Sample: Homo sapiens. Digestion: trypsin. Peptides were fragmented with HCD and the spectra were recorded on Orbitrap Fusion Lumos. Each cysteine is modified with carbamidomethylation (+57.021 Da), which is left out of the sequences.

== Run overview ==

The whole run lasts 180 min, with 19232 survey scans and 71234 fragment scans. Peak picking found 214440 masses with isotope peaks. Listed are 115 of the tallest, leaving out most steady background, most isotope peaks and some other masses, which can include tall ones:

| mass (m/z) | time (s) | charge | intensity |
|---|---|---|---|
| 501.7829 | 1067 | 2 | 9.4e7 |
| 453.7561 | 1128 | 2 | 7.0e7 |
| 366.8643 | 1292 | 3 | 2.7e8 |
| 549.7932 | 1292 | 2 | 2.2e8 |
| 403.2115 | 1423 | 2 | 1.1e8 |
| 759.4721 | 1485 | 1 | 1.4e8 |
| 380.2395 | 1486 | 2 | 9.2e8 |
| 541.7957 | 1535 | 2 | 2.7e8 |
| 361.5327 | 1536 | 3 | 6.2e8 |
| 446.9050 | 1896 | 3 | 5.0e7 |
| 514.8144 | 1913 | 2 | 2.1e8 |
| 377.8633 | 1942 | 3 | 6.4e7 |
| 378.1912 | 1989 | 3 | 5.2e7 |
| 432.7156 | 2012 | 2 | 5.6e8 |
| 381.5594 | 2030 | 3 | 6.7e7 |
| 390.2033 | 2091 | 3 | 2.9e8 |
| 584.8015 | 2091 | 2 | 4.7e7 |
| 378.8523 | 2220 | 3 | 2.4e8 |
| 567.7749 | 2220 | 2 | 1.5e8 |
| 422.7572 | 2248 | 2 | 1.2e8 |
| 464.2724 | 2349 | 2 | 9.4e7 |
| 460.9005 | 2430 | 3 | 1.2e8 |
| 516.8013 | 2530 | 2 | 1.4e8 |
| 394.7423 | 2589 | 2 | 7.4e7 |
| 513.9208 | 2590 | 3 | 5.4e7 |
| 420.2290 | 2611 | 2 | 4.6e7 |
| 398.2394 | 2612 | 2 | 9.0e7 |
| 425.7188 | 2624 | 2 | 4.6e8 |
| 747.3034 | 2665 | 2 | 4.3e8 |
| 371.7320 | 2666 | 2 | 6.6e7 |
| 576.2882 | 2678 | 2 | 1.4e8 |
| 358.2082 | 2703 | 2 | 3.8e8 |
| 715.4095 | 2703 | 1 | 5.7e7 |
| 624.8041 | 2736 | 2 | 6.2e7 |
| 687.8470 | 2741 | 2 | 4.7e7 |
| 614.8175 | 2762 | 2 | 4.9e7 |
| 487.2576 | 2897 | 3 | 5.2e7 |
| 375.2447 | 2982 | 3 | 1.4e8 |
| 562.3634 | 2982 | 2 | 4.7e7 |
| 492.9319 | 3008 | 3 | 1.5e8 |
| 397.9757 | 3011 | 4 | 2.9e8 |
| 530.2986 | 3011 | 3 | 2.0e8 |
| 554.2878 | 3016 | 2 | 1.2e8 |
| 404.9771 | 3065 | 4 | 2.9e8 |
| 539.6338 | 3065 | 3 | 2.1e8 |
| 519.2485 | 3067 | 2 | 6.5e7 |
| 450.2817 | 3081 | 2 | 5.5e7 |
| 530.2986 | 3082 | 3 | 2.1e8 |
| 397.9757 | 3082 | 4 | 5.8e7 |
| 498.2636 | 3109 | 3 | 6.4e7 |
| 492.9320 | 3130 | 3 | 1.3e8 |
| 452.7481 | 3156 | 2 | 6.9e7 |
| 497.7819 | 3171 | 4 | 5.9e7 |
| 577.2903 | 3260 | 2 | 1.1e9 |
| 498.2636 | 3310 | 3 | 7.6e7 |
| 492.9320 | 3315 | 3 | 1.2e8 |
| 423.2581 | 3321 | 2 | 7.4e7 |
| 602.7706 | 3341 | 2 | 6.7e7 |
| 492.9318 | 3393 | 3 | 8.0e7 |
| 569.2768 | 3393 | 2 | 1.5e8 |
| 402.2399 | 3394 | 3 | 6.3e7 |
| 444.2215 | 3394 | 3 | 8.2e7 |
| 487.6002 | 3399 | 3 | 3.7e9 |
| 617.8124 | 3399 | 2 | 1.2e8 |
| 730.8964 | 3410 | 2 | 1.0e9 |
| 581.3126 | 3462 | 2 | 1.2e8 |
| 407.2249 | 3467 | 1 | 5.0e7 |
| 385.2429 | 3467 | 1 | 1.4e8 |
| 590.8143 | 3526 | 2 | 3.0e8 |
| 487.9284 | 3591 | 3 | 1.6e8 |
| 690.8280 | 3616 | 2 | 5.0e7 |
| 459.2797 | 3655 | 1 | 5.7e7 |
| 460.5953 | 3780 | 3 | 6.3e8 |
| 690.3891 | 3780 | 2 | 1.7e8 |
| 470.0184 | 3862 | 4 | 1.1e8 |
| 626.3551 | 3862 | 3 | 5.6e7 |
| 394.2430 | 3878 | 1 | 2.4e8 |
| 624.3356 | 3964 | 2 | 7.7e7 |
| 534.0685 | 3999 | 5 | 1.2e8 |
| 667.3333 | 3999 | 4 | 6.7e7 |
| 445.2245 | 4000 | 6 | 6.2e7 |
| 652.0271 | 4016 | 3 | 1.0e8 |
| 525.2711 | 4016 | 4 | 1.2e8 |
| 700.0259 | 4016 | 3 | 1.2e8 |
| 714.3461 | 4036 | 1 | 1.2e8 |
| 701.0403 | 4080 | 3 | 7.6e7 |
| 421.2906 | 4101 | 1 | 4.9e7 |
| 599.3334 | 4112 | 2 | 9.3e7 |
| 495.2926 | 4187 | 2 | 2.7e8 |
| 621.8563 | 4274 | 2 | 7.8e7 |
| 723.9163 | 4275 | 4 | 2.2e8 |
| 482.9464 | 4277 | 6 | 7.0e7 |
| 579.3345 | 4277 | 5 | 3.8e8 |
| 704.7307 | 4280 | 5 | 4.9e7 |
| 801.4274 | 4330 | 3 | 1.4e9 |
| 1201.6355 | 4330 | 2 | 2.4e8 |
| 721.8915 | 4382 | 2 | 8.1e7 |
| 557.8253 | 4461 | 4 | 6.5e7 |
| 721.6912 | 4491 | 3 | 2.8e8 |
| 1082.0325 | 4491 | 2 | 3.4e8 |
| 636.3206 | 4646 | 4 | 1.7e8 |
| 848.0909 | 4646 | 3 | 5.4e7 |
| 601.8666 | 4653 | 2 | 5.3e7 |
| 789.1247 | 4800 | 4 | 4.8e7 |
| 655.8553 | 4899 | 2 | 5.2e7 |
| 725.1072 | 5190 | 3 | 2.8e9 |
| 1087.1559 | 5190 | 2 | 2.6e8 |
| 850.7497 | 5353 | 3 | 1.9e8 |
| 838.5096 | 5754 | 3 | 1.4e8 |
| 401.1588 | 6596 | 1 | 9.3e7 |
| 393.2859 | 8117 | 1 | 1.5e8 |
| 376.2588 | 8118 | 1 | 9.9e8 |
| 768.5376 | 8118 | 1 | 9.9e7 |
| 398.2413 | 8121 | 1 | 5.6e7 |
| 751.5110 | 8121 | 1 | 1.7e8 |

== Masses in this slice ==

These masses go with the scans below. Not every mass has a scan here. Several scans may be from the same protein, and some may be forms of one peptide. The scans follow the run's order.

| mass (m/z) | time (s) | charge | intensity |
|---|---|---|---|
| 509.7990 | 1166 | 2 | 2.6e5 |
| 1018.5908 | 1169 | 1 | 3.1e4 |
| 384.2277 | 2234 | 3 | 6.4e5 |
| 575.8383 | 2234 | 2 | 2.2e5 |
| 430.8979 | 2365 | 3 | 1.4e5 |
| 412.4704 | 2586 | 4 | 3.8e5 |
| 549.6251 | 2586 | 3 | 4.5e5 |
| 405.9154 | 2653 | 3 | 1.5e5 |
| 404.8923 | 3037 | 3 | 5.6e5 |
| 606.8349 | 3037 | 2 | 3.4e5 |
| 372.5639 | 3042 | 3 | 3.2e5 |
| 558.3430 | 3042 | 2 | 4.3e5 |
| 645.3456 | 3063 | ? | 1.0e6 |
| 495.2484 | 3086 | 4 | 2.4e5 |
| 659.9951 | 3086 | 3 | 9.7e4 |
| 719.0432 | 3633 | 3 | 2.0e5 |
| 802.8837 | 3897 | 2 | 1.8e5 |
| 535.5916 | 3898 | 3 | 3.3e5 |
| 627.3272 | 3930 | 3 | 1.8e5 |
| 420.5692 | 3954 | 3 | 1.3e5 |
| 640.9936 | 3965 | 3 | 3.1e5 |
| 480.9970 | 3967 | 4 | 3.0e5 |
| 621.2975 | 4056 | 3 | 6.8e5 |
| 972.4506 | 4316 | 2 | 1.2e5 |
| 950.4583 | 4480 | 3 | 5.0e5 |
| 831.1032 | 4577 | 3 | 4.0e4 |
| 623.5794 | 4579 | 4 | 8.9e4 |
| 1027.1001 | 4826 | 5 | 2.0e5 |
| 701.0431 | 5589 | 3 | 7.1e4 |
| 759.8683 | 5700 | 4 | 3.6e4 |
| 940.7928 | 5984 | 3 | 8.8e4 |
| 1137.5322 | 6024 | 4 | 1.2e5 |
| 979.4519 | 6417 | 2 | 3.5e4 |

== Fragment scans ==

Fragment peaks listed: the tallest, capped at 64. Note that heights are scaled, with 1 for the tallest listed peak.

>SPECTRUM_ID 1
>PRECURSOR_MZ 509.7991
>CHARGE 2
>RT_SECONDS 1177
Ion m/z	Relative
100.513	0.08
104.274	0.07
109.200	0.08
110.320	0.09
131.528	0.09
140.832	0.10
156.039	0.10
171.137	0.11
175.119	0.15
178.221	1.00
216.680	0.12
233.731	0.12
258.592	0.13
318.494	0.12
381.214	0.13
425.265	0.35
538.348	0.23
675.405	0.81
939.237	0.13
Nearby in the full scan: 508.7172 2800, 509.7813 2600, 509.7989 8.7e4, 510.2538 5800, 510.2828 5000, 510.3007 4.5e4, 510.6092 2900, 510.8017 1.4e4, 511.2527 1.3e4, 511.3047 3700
Fragment annotation: y5 (675.405) | y3 (425.265) | y4 (538.348) | y1 (175.119)
Proposed peptides:
- TK(gg)HLHLR: confident

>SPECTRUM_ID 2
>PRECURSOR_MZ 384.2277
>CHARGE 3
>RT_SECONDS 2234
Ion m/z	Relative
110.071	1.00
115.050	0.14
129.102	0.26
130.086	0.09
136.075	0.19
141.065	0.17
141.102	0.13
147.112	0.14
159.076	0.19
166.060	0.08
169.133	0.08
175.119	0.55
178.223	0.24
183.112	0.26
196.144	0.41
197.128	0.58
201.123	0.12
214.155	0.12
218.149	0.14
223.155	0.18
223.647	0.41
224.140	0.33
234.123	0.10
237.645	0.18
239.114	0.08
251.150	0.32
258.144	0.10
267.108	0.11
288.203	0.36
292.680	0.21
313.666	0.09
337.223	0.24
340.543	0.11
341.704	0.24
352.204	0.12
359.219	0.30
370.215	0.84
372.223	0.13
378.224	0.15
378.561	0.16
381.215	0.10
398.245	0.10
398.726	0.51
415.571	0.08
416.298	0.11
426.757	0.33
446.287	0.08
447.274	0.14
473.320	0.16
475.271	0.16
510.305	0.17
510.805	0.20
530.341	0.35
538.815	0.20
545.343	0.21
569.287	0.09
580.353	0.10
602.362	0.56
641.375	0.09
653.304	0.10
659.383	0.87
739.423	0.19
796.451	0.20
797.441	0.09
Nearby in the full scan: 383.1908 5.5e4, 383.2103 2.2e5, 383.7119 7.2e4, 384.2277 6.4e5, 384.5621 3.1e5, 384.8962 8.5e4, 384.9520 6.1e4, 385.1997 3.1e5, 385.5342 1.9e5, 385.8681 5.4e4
Fragment annotation: imm. H (110.071) | y4 (659.383) | y1 (175.119) | y5²⁺ (398.726) | y2 (288.203) | y3 (530.341) | b2-H2O (224.140) | b3-H2O (337.223) | b4-H2O²⁺ (237.645) | b4-NH3 (475.271) | precursor-H2O³⁺ 13C (378.561) | precursor-H2O³⁺ (378.224) | a2 (214.155) | y4-H2O (641.375)
Proposed peptides:
- QLLHEK(gg)IR: confident

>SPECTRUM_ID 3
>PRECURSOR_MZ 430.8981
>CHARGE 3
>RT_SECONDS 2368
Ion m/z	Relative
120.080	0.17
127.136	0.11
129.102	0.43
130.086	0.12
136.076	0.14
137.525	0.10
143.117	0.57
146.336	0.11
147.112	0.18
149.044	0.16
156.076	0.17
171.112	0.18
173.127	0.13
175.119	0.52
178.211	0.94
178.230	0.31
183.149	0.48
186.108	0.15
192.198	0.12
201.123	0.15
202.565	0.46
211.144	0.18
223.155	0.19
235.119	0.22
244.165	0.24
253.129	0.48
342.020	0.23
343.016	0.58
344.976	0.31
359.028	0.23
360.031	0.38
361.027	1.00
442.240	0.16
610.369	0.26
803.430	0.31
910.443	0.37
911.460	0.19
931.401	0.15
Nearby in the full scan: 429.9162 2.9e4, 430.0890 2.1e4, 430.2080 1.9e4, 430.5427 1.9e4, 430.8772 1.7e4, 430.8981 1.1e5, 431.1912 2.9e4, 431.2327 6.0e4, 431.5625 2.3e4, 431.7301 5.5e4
Fragment annotation: no ion series assigned
Proposed peptides: unidentified

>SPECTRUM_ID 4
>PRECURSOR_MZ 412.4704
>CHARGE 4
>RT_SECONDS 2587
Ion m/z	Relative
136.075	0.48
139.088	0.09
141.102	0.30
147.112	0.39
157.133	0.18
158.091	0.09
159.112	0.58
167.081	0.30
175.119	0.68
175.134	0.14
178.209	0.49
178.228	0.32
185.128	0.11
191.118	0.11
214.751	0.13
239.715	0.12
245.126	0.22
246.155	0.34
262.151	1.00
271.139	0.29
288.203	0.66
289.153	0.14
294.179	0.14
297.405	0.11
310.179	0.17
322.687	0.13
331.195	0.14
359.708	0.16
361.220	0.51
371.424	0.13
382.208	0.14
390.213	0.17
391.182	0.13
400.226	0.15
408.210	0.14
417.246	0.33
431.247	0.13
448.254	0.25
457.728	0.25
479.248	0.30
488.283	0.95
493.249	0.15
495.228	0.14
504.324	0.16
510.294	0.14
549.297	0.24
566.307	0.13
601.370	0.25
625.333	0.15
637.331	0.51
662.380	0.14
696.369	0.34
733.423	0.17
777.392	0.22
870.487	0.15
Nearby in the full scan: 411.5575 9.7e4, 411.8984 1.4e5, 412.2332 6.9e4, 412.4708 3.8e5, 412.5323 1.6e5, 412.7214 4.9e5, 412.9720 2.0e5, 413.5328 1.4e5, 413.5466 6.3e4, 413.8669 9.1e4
Fragment annotation: y2 (262.151) | y1 (175.119) | y3 (361.220) | y4 (448.254) | b7²⁺ (457.728) | y5 (549.297) | y2-NH3 (245.126) | b6 (777.392) | b2 (390.213) | y7 (733.423) | b8²⁺ (493.249) | y8 (870.487) | precursor-NH3⁴⁺ (408.210) | y6 (662.380) | y6-H2O²⁺ (322.687) | y1-NH3 (158.091)
Proposed peptides:
- FK(gg)TSAQHALTSVSR: confident

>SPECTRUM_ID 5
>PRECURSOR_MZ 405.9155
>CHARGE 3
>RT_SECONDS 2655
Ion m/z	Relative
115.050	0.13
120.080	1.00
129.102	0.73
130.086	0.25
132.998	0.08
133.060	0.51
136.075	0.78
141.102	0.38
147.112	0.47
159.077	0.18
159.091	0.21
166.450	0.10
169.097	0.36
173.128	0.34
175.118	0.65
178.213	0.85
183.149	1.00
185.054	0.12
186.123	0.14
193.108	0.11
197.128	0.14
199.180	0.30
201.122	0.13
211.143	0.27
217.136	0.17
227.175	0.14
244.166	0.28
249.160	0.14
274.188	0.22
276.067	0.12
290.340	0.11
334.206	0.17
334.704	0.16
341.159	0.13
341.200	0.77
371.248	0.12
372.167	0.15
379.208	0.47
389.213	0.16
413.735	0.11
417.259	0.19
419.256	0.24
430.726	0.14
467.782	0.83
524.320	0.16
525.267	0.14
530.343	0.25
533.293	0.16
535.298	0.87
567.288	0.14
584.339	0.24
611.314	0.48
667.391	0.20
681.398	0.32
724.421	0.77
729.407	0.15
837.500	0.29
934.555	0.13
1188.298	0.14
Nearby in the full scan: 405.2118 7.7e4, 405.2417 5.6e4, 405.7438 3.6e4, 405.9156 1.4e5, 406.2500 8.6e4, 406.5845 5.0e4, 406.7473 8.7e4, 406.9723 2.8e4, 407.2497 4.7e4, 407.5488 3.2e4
Fragment annotation: y7²⁺ (467.782) | y5 (724.421) | y1 (175.118) | a2 (141.102) | b2 (169.097) | y6 (837.500) | y3 (530.343) | y6²⁺ (419.256) | y4 (667.391) | y2 (417.259) | y4²⁺ (334.206) | b7-H2O²⁺ (334.704) | y8²⁺ (524.320) | y7 (934.555)
Proposed peptides:
- APLPLGHIK(gg)R: confident

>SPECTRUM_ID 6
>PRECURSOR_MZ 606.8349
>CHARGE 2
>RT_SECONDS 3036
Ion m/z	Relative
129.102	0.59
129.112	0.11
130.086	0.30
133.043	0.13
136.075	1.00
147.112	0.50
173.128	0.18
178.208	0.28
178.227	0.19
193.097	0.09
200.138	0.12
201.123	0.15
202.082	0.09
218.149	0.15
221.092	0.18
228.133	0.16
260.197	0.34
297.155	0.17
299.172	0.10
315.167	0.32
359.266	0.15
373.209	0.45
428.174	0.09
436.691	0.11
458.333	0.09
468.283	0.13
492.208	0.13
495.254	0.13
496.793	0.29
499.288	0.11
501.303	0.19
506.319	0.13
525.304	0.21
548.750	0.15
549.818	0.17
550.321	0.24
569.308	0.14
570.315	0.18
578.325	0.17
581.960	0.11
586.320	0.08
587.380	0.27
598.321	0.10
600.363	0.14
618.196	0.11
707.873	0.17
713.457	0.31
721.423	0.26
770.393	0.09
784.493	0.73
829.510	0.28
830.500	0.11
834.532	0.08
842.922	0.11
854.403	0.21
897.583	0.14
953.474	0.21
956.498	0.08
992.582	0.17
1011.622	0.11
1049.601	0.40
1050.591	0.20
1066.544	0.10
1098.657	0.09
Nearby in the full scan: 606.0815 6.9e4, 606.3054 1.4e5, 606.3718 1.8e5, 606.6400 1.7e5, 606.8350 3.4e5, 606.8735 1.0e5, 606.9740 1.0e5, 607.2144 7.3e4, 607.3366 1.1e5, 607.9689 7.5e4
Fragment annotation: imm. Y (136.075) | y1-H2O (129.102) | y1 (147.112) | y8 (1049.601) | y2 (260.197) | y1-NH3 (130.086) | y7²⁺ (496.793) | y6 (829.510) | y5 (587.380) | y8²⁺ (525.304) | b7 (953.474) | b6 (854.403) | b2 (221.092) | y7 (992.582) | y3 (359.266) | precursor-NH3²⁺ (598.321) | y4 (458.333) | a2 (193.097)
Proposed peptides:
- YGYK(gg)EVVLK: confident

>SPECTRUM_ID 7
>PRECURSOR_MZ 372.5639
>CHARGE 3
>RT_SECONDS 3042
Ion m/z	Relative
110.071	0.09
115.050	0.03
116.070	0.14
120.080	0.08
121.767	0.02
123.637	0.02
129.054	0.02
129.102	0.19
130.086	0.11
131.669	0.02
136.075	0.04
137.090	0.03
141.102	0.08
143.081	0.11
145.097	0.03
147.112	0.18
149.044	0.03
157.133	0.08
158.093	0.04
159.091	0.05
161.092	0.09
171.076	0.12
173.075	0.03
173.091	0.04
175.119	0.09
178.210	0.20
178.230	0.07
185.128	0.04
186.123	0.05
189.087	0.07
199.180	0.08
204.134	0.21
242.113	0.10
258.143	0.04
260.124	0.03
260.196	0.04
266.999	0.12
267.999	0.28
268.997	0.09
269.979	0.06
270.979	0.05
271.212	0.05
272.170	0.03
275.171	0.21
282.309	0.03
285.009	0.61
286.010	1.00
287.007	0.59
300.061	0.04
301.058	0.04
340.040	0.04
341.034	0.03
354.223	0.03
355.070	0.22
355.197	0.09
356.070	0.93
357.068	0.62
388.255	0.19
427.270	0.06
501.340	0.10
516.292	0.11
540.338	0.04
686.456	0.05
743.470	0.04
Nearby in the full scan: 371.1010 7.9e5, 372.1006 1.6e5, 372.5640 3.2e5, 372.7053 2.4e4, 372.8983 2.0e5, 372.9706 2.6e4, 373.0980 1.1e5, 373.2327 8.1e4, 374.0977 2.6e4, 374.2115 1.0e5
Fragment annotation: y2 (204.134) | y3 (275.171) | y1-H2O (129.102) | y4 (388.255) | y1 (147.112) | b2-H2O (171.076) | y1-NH3 (130.086) | b3-H2O (242.113) | y5 (501.340) | a2 (161.092) | b4-H2O (355.197) | b2 (189.087) | y2-H2O (186.123) | y6 (743.470) | y3-NH3 (258.143) | b3 (260.124)
Proposed peptides:
- STALK(gg)ILAGK: confident

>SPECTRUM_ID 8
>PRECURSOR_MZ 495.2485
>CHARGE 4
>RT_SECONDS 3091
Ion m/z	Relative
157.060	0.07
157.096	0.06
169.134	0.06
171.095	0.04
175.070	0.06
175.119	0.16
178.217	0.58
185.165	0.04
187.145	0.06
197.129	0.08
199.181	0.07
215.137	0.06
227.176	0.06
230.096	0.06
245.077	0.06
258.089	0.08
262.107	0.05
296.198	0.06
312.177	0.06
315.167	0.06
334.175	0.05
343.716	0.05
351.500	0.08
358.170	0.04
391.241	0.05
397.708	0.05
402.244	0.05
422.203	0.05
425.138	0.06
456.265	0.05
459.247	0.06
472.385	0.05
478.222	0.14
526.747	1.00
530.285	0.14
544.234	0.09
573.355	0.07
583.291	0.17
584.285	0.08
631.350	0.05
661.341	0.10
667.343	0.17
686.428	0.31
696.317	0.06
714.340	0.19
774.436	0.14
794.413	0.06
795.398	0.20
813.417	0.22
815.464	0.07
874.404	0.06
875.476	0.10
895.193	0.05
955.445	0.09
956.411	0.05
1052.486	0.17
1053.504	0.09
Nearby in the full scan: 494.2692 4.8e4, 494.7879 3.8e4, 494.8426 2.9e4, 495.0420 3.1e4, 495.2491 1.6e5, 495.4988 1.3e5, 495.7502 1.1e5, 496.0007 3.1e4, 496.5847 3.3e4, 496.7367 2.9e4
Fragment annotation: y8²⁺ (526.747) | b7 (813.417) | y6 (795.398) | b6 (714.340) | y8 (1052.486) | y9²⁺ (583.291) | y5 (667.343) | y1 (175.119) | y4 (530.285) | y7²⁺ (478.222) | y11²⁺ (661.341) | b4 (544.234) | y7 (955.445) | int. PC (258.089) | y8³⁺ (351.500) | y3 (459.247) | y2 (312.177) | int. PC-CO (230.096) | int. DE (245.077) | int. GV (157.096) | y5²⁺ (334.175) | int. K(gg)D (358.170)
Proposed peptides:
- GK(gg)DELGVLPCQHAFHR: confident

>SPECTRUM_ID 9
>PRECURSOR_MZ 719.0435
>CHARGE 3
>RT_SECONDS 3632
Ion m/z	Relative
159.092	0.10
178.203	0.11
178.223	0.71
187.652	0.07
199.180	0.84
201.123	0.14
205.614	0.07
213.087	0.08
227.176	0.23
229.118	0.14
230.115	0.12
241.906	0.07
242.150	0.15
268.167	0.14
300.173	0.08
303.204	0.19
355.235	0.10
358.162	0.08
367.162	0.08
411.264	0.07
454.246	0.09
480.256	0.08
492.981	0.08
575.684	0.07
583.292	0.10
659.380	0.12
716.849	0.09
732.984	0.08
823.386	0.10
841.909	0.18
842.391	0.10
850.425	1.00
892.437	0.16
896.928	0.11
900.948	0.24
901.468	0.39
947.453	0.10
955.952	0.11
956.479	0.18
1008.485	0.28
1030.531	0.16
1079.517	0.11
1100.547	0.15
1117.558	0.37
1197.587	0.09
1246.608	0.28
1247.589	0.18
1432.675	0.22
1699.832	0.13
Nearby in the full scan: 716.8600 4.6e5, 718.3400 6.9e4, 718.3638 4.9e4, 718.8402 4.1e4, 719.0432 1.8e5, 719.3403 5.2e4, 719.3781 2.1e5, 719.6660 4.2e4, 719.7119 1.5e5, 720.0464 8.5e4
Fragment annotation: y14²⁺ (850.425) | a2 (199.180) | y9 (1117.558) | y10 (1246.608) | y15²⁺ (900.948) | b2 (227.176) | y11 (1432.675) | y3 (303.204) | y14-NH3²⁺ (841.909) | y16-NH3²⁺ (956.479) | y15-NH3²⁺ (892.437) | y8 (1030.531) | y9-NH3 (1100.547) | int. IQ (242.150) | int. PGL (268.167) | y14 (1699.832) | int. QT (230.115) | y5 (659.380) | imm. W (159.092) | int. PGLWE (583.292) | b3 (355.235) | y11²⁺ (716.849) | int. PGLW (454.246) | int. LW (300.173)
Proposed peptides:
- IIQTPGLWESENQNK(gg)GVK: probable

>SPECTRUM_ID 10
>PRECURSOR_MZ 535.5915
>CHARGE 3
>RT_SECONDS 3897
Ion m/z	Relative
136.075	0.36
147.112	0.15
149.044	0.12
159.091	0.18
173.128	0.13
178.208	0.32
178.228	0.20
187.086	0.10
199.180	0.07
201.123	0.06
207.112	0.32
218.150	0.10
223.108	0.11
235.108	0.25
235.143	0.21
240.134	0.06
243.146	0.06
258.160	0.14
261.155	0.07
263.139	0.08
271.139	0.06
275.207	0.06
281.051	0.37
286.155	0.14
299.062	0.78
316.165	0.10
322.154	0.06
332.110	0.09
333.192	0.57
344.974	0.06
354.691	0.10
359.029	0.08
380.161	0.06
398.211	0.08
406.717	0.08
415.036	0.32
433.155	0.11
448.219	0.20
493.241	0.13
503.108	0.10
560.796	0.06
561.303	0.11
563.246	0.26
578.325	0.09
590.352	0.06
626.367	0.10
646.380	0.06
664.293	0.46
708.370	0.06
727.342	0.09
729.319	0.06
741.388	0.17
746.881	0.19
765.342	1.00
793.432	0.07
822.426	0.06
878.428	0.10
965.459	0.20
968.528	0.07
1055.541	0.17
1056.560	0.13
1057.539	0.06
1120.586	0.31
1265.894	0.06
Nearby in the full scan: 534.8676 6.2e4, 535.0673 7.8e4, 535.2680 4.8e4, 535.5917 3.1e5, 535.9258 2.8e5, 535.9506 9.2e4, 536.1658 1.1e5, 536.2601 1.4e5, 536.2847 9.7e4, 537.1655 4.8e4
Fragment annotation: y6 (765.342) | y2 (333.192) | y5 (664.293) | imm. Y (136.075) | a2 (207.112) | y4 (563.246) | b2 (235.108) | y8 (965.459) | y3 (448.219) | imm. W (159.091) | y1 (147.112) | int. SYK(gg) (493.241) | int. SI-CO (173.128) | int. TTDD (433.155) | y7 (878.428) | y2-NH3 (316.165) | b5 (727.342) | int. TDD (332.110) | int. SI (201.123) | b3-H2O (380.161)
Proposed peptides:
- FSYK(gg)SITTDDWK: confident

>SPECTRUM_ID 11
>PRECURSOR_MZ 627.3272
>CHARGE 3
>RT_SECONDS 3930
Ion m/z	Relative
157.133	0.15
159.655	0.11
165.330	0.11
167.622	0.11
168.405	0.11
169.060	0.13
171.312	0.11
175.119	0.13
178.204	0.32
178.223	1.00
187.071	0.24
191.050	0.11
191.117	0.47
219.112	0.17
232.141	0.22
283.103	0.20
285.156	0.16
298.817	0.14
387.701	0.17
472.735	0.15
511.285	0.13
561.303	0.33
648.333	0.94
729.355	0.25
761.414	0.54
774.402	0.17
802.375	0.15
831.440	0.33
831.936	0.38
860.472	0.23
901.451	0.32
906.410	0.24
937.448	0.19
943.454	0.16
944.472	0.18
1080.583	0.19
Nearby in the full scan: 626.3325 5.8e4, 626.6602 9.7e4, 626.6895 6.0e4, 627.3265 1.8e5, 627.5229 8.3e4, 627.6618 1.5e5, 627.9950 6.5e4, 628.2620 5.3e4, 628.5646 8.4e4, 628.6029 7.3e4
Fragment annotation: y6 (648.333) | y7 (761.414) | a2 (191.117) | y14²⁺ 13C (831.936) | y14²⁺ (831.440) | y5 (561.303) | int. EG (187.071) | y8 (860.472) | y2 (232.141) | y10 (1080.583) | y13-NH3²⁺ (774.402) | b2 (219.112) | y1 (175.119) | int. EG-H2O (169.060)
Proposed peptides:
- AFPNK(gg)QGYVLSSIEGR: confident

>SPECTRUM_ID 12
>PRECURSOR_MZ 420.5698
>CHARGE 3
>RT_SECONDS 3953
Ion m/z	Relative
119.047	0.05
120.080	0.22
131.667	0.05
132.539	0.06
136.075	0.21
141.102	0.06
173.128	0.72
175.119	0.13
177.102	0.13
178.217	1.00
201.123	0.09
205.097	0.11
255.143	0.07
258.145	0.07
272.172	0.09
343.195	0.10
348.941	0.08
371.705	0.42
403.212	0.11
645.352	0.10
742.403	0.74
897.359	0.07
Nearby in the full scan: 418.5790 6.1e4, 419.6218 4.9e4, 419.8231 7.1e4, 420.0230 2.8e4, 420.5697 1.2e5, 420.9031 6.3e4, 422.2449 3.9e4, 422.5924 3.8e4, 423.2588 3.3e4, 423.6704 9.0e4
Fragment annotation: y5 (742.403) | a2 (173.128) | y5²⁺ (371.705) | imm. F (120.080) | y1 (175.119) | int. GF-CO (177.102) | int. GF (205.097) | y3 (403.212) | y4 (645.352) | b2 (201.123) | y2 (272.172) | b3 (258.145) | y2-NH3 (255.143)
Proposed peptides:
- SLGFLPK(gg)MPR: confident

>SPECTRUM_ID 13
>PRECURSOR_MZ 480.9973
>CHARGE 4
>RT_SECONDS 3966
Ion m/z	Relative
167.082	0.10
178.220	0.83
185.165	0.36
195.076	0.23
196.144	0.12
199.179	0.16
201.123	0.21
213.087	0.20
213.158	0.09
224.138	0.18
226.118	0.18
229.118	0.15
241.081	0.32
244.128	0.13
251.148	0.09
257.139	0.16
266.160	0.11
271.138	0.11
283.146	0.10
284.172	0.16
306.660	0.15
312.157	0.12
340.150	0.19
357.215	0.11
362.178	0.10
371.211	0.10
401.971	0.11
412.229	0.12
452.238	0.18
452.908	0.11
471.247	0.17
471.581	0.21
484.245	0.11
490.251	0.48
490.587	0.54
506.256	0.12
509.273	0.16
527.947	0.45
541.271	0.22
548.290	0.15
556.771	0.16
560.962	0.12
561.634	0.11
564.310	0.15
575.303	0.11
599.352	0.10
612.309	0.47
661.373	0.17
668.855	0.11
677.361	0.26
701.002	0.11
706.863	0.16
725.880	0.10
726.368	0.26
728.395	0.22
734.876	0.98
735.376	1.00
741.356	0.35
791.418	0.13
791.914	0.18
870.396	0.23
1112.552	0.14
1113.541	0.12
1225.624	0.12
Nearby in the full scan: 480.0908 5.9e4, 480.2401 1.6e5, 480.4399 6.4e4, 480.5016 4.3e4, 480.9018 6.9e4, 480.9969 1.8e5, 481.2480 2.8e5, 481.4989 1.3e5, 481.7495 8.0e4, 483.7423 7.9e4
Fragment annotation: y11²⁺ 13C (735.376) | y11²⁺ (734.876) | y11³⁺ 13C (490.587) | y11³⁺ (490.251) | y5 (612.309) | y12³⁺ (527.947) | int. VI-CO (185.165) | y6 (741.356) | b2 (241.081) | y11-NH3²⁺ (726.368) | y10²⁺ (677.361) | y7 (870.396) | y4 (541.271) | int. EV-CO (201.123) | a2 (213.087) | b3 (340.150) | y12²⁺ 13C (791.914) | y8²⁺ (556.771) | y2 (284.172) | y5²⁺ (306.660) | int. EV (229.118) | y8 (1112.552) | y12²⁺ (791.418) | int. DK (244.128) | y3 (412.229) | y13³⁺ (560.962) | y9 (1225.624) | a3 (312.157) | y2-H2O (266.160) | int. IDK (357.215) | y10-NH3²⁺ (668.855) | y4²⁺ (271.138) | int. DKLK(gg) (599.352) | y11-H2O²⁺ (725.880) | y6-H2O²⁺ (362.178) | int. VI (213.158)
Proposed peptides:
- (pyro)-QEVIDKLK(gg)EEAEQHK: probable

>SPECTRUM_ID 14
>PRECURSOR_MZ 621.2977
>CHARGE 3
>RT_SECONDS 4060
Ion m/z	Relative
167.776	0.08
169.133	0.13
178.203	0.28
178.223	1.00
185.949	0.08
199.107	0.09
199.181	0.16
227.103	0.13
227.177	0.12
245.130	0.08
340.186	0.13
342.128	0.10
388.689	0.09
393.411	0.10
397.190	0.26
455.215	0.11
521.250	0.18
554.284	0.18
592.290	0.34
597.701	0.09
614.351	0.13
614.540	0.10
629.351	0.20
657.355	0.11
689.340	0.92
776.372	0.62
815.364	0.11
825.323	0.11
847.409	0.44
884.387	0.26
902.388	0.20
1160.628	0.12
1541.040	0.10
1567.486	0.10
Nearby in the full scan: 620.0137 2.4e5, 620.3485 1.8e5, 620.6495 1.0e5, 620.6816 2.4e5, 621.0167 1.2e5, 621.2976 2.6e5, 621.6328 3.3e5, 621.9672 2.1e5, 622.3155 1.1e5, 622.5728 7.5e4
Fragment annotation: y6 (689.340) | y7 (776.372) | y8 (847.409) | y5 (592.290) | b8-H2O (884.387) | b8 (902.388) | y4 (521.250) | b5 (554.284) | b2 (227.103) | b3 (340.186) | b7 (815.364) | y7²⁺ (388.689) | a2 (199.107)
Proposed peptides:
- PEIVDTCSLASPASVCR: confident

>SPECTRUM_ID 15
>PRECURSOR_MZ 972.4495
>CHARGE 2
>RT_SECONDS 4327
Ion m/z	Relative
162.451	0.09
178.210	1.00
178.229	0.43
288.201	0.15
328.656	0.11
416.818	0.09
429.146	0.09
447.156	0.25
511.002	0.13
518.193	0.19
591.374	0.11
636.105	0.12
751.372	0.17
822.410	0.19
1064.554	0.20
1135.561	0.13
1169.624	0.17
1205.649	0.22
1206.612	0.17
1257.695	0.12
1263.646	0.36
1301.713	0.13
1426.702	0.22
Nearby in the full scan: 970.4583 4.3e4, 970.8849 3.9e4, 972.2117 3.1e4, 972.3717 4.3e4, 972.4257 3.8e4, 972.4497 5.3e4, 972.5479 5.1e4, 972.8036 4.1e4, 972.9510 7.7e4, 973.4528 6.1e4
Fragment annotation: y12 (1263.646) | b4 (447.156) | y13 (1426.702) | y9 (1064.554) | b5 (518.193) | y8 (822.410) | y7 (751.372) | y11 (1206.612) | y2 (288.201) | b4-H2O (429.146)
Proposed peptides:
- (ac)-MESGAYGAAK(gg)AGGSFDLR: probable

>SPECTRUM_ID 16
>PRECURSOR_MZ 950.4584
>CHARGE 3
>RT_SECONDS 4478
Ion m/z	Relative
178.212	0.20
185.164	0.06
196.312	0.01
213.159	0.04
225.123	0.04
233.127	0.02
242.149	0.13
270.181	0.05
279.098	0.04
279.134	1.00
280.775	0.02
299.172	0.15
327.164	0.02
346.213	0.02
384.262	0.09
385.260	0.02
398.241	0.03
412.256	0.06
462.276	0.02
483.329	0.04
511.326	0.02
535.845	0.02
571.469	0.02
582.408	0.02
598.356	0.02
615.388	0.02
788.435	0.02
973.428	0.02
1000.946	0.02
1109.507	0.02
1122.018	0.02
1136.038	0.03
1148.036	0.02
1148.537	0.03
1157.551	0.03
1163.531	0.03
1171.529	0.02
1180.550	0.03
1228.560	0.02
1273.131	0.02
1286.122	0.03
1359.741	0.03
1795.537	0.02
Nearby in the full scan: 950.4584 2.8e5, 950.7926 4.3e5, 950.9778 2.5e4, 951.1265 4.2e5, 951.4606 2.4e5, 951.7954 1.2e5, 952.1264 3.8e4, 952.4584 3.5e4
Fragment annotation: b3 (299.172) | b20²⁺ (1180.550) | b4 (398.241) | y10 (1163.531) | b19-H2O²⁺ (1136.038) | b20-H2O²⁺ (1171.529)
Proposed peptides:
- VQAVCADVEK(gg)SERVVESCQAEVNK at M+1: possible
- VQAVCADVEKSERVVESCQAEVNK(gg) at M+1: unlikely

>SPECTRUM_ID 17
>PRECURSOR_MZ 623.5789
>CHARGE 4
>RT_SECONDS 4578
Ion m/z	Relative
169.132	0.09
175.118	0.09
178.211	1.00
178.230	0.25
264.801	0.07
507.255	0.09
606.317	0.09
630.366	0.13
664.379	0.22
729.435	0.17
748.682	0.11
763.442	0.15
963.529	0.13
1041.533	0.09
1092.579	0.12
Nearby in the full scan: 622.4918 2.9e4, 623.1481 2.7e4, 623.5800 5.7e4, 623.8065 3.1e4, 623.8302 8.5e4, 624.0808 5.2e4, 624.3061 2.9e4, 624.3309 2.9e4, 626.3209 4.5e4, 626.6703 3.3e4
Fragment annotation: b7 (664.379) | y5 (729.435) | b8 (763.442) | y4 (630.366) | y7 (963.529) | y8 (1092.579) | b10 (1041.533) | y1 (175.118)
Proposed peptides:
- GTHGVIVVYDVTSAESFVNVK(gg)R: probable

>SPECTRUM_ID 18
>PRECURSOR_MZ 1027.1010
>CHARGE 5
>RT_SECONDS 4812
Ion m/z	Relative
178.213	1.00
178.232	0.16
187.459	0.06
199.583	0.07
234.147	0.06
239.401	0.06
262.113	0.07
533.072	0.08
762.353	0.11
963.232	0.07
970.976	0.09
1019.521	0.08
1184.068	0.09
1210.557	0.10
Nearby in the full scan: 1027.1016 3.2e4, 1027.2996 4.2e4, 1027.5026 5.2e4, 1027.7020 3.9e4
Fragment annotation: no ion series assigned
Proposed peptides: unidentified

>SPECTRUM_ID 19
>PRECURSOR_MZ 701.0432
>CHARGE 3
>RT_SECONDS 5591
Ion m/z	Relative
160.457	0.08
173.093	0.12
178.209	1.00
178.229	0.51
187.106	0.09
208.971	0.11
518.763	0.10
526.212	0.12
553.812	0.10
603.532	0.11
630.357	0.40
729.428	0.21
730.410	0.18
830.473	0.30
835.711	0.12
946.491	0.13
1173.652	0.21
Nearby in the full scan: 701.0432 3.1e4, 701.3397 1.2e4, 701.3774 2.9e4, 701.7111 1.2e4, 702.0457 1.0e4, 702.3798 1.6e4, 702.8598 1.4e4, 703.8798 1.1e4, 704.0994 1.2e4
Fragment annotation: y5 (630.357) | y7 (830.473) | y6 (729.428) | y9 (1173.652) | a2 (173.093) | b5-H2O (526.212)
Proposed peptides:
- EADLDVATITK(gg)TVVENIR: possible

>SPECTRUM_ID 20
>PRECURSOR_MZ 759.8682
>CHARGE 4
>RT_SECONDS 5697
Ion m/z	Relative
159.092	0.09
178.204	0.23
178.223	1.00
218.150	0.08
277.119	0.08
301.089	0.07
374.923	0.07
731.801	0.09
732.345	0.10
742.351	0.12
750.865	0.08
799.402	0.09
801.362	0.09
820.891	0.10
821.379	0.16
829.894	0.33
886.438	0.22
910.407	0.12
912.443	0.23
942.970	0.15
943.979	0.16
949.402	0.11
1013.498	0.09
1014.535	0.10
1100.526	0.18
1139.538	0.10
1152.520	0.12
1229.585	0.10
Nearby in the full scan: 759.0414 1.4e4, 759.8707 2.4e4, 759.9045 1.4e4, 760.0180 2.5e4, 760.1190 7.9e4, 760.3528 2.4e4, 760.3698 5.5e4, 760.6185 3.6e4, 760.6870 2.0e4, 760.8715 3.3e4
Fragment annotation: y15²⁺ (829.894) | y16²⁺ (886.438) | y15-NH3²⁺ (821.379) | y17²⁺ (942.970) | b7 (910.407) | b9 (1152.520) | y13-NH3²⁺ (742.351) | y15-H2O²⁺ (820.891) | imm. W (159.092) | y13²⁺ (750.865)
Proposed peptides:
- FFM(ox)PAWNLEIIGTYAQTEMGHGTHLR: possible

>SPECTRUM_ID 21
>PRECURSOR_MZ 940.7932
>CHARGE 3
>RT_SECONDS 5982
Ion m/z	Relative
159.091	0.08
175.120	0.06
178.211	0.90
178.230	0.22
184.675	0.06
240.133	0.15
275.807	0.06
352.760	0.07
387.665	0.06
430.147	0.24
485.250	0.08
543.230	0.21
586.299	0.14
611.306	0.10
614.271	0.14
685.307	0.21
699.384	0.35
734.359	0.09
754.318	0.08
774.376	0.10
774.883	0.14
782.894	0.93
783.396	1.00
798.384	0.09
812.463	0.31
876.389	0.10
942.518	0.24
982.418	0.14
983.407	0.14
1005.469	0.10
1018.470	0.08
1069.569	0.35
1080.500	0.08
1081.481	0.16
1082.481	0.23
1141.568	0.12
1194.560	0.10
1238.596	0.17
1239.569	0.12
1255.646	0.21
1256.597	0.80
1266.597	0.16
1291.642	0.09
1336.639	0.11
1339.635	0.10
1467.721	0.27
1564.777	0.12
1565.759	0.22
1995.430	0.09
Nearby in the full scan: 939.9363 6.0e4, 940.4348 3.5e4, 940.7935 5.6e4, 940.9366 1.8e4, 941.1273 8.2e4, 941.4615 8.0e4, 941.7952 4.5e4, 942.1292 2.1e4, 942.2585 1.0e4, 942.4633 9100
Fragment annotation: y12²⁺ 13C (783.396) | y12²⁺ (782.894) | b10 (1256.597) | y8 (1069.569) | y5 (699.384) | y6 (812.463) | y11 (1467.721) | y9 (1255.646) | b10-H2O (1238.596) | b2 (240.133) | y4 (586.299) | y12-NH3²⁺ 13C (774.883) | b10-NH3 (1239.569) | y12 (1564.777) | b9 (1141.568) | b11-NH3 (1336.639) | b14²⁺ (876.389) | y12-NH3²⁺ (774.376) | y11²⁺ (734.359) | imm. W (159.091) | y3 (485.250) | y1 (175.120)
Proposed peptides:
- (pyro)-QKPNLGK(gg)YDDPPDWQEILTYFR: probable

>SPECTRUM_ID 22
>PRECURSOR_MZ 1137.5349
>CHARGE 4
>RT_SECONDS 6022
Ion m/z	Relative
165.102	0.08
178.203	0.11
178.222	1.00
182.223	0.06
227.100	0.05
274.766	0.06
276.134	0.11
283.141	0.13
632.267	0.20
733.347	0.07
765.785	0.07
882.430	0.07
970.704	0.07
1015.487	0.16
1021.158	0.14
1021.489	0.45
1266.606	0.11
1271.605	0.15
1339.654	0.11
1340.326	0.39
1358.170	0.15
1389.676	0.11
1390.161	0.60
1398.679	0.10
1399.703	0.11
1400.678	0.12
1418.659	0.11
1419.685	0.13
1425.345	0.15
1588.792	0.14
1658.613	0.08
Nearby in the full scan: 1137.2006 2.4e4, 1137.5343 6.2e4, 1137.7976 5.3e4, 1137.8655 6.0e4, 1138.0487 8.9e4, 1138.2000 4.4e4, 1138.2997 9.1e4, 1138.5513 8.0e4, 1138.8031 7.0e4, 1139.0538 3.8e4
Fragment annotation: no ion series assigned
Proposed peptides: not identified

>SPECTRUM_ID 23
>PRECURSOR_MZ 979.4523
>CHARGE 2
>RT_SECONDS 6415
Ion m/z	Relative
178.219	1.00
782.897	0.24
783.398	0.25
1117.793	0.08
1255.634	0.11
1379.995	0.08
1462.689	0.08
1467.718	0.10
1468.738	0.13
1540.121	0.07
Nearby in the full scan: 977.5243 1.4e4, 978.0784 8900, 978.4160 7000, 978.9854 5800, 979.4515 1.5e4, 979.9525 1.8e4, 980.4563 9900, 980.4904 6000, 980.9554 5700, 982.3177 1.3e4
Relative to scan 21, the neutral mass is about 862.47 Da lighter. Shared peaks include that scan's y9, y11 and y12²⁺.
Fragment annotation: y12²⁺ 13C (783.398) | y12²⁺ (782.897) | y9 (1255.634) | y11 (1467.718)
Proposed peptides:
- YDDPPDWQEILTYFR: possible

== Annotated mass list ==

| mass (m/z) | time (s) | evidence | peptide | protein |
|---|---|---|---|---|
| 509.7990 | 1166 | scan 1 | TK(gg)HLHLR | LTA4H |
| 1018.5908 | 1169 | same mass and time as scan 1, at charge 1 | TK(gg)HLHLR | LTA4H |
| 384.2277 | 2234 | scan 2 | QLLHEK(gg)IR | ABCE1 |
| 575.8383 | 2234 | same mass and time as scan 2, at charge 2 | QLLHEK(gg)IR | ABCE1 |
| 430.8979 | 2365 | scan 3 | unknown | - |
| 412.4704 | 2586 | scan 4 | FK(gg)TSAQHALTSVSR | CXCR4 |
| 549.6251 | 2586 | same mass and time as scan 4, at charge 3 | FK(gg)TSAQHALTSVSR | CXCR4 |
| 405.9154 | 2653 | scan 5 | APLPLGHIK(gg)R | LTA4H |
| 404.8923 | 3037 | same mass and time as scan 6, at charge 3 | YGYK(gg)EVVLK | RNF122 |
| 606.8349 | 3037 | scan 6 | YGYK(gg)EVVLK | RNF122 |
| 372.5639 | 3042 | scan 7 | STALK(gg)ILAGK | ABCE1 |
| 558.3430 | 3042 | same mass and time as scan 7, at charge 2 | STALK(gg)ILAGK | ABCE1 |
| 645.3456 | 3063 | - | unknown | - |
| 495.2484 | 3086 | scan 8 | GK(gg)DELGVLPCQHAFHR | RNF122 |
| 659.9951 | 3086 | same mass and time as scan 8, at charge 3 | GK(gg)DELGVLPCQHAFHR | RNF122 |
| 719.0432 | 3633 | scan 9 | IIQTPGLWESENQNK(gg)GVK | RAB18 |
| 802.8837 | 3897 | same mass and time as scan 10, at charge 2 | FSYK(gg)SITTDDWK | LTA4H |
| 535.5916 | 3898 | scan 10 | FSYK(gg)SITTDDWK | LTA4H |
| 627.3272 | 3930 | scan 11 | AFPNK(gg)QGYVLSSIEGR | BUB3 |
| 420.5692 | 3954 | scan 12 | SLGFLPK(gg)MPR | GTF3C1 |
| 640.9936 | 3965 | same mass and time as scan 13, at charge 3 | (pyro)-QEVIDKLK(gg)EEAEQHK | IKBKG |
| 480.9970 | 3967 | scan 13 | (pyro)-QEVIDKLK(gg)EEAEQHK | IKBKG |
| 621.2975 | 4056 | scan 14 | PEIVDTCSLASPASVCR | LTA4H |
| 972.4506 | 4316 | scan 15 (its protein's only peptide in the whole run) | (ac)-MESGAYGAAK(gg)AGGSFDLR | SYNGR2 (rests on one peptide) |
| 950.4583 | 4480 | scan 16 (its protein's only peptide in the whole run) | VQAVCADVEK(gg)SERVVESCQAEVNK at M+1 (uncertain) | ABRAXAS2, if the peptide is right (rests on one peptide) |
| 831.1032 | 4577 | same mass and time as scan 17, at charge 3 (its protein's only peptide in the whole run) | GTHGVIVVYDVTSAESFVNVK(gg)R | RAB35 (rests on one peptide) |
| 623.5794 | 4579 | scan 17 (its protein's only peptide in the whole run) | GTHGVIVVYDVTSAESFVNVK(gg)R | RAB35 (rests on one peptide) |
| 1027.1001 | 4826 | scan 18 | unknown | - |
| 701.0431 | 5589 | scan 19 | EADLDVATITK(gg)TVVENIR (uncertain) | NUP107, if the peptide is right |
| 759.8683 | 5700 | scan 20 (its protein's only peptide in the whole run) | FFM(ox)PAWNLEIIGTYAQTEMGHGTHLR (uncertain) | ACOX1 (or a close relative), if the peptide is right (rests on one peptide) |
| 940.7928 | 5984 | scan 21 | (pyro)-QKPNLGK(gg)YDDPPDWQEILTYFR | ABCE1 |
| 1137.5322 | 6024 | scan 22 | unknown | - |
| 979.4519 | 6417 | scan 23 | YDDPPDWQEILTYFR (uncertain) | ABCE1, if the peptide is right |

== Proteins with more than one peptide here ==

- Scans 1, 5, 10 and 14: 4 peptides of Leukotriene A-4 hydrolase (LTA4H, P09960). These scans cover residues 2-25, 415-426 and 511-520 of its 611 residues.
- Scans 2, 7 and 21: 3 peptides of ATP-binding cassette sub-family E member 1 (ABCE1, P61221). These scans cover residues 117-148 and 426-433 of its 599 residues. Scan 23 may belong here too.
- Scans 6 and 8: 2 peptides of RING finger protein 122 (RNF122, Q9H9V4). These scans cover residues 72-80 and 102-117 of its 155 residues.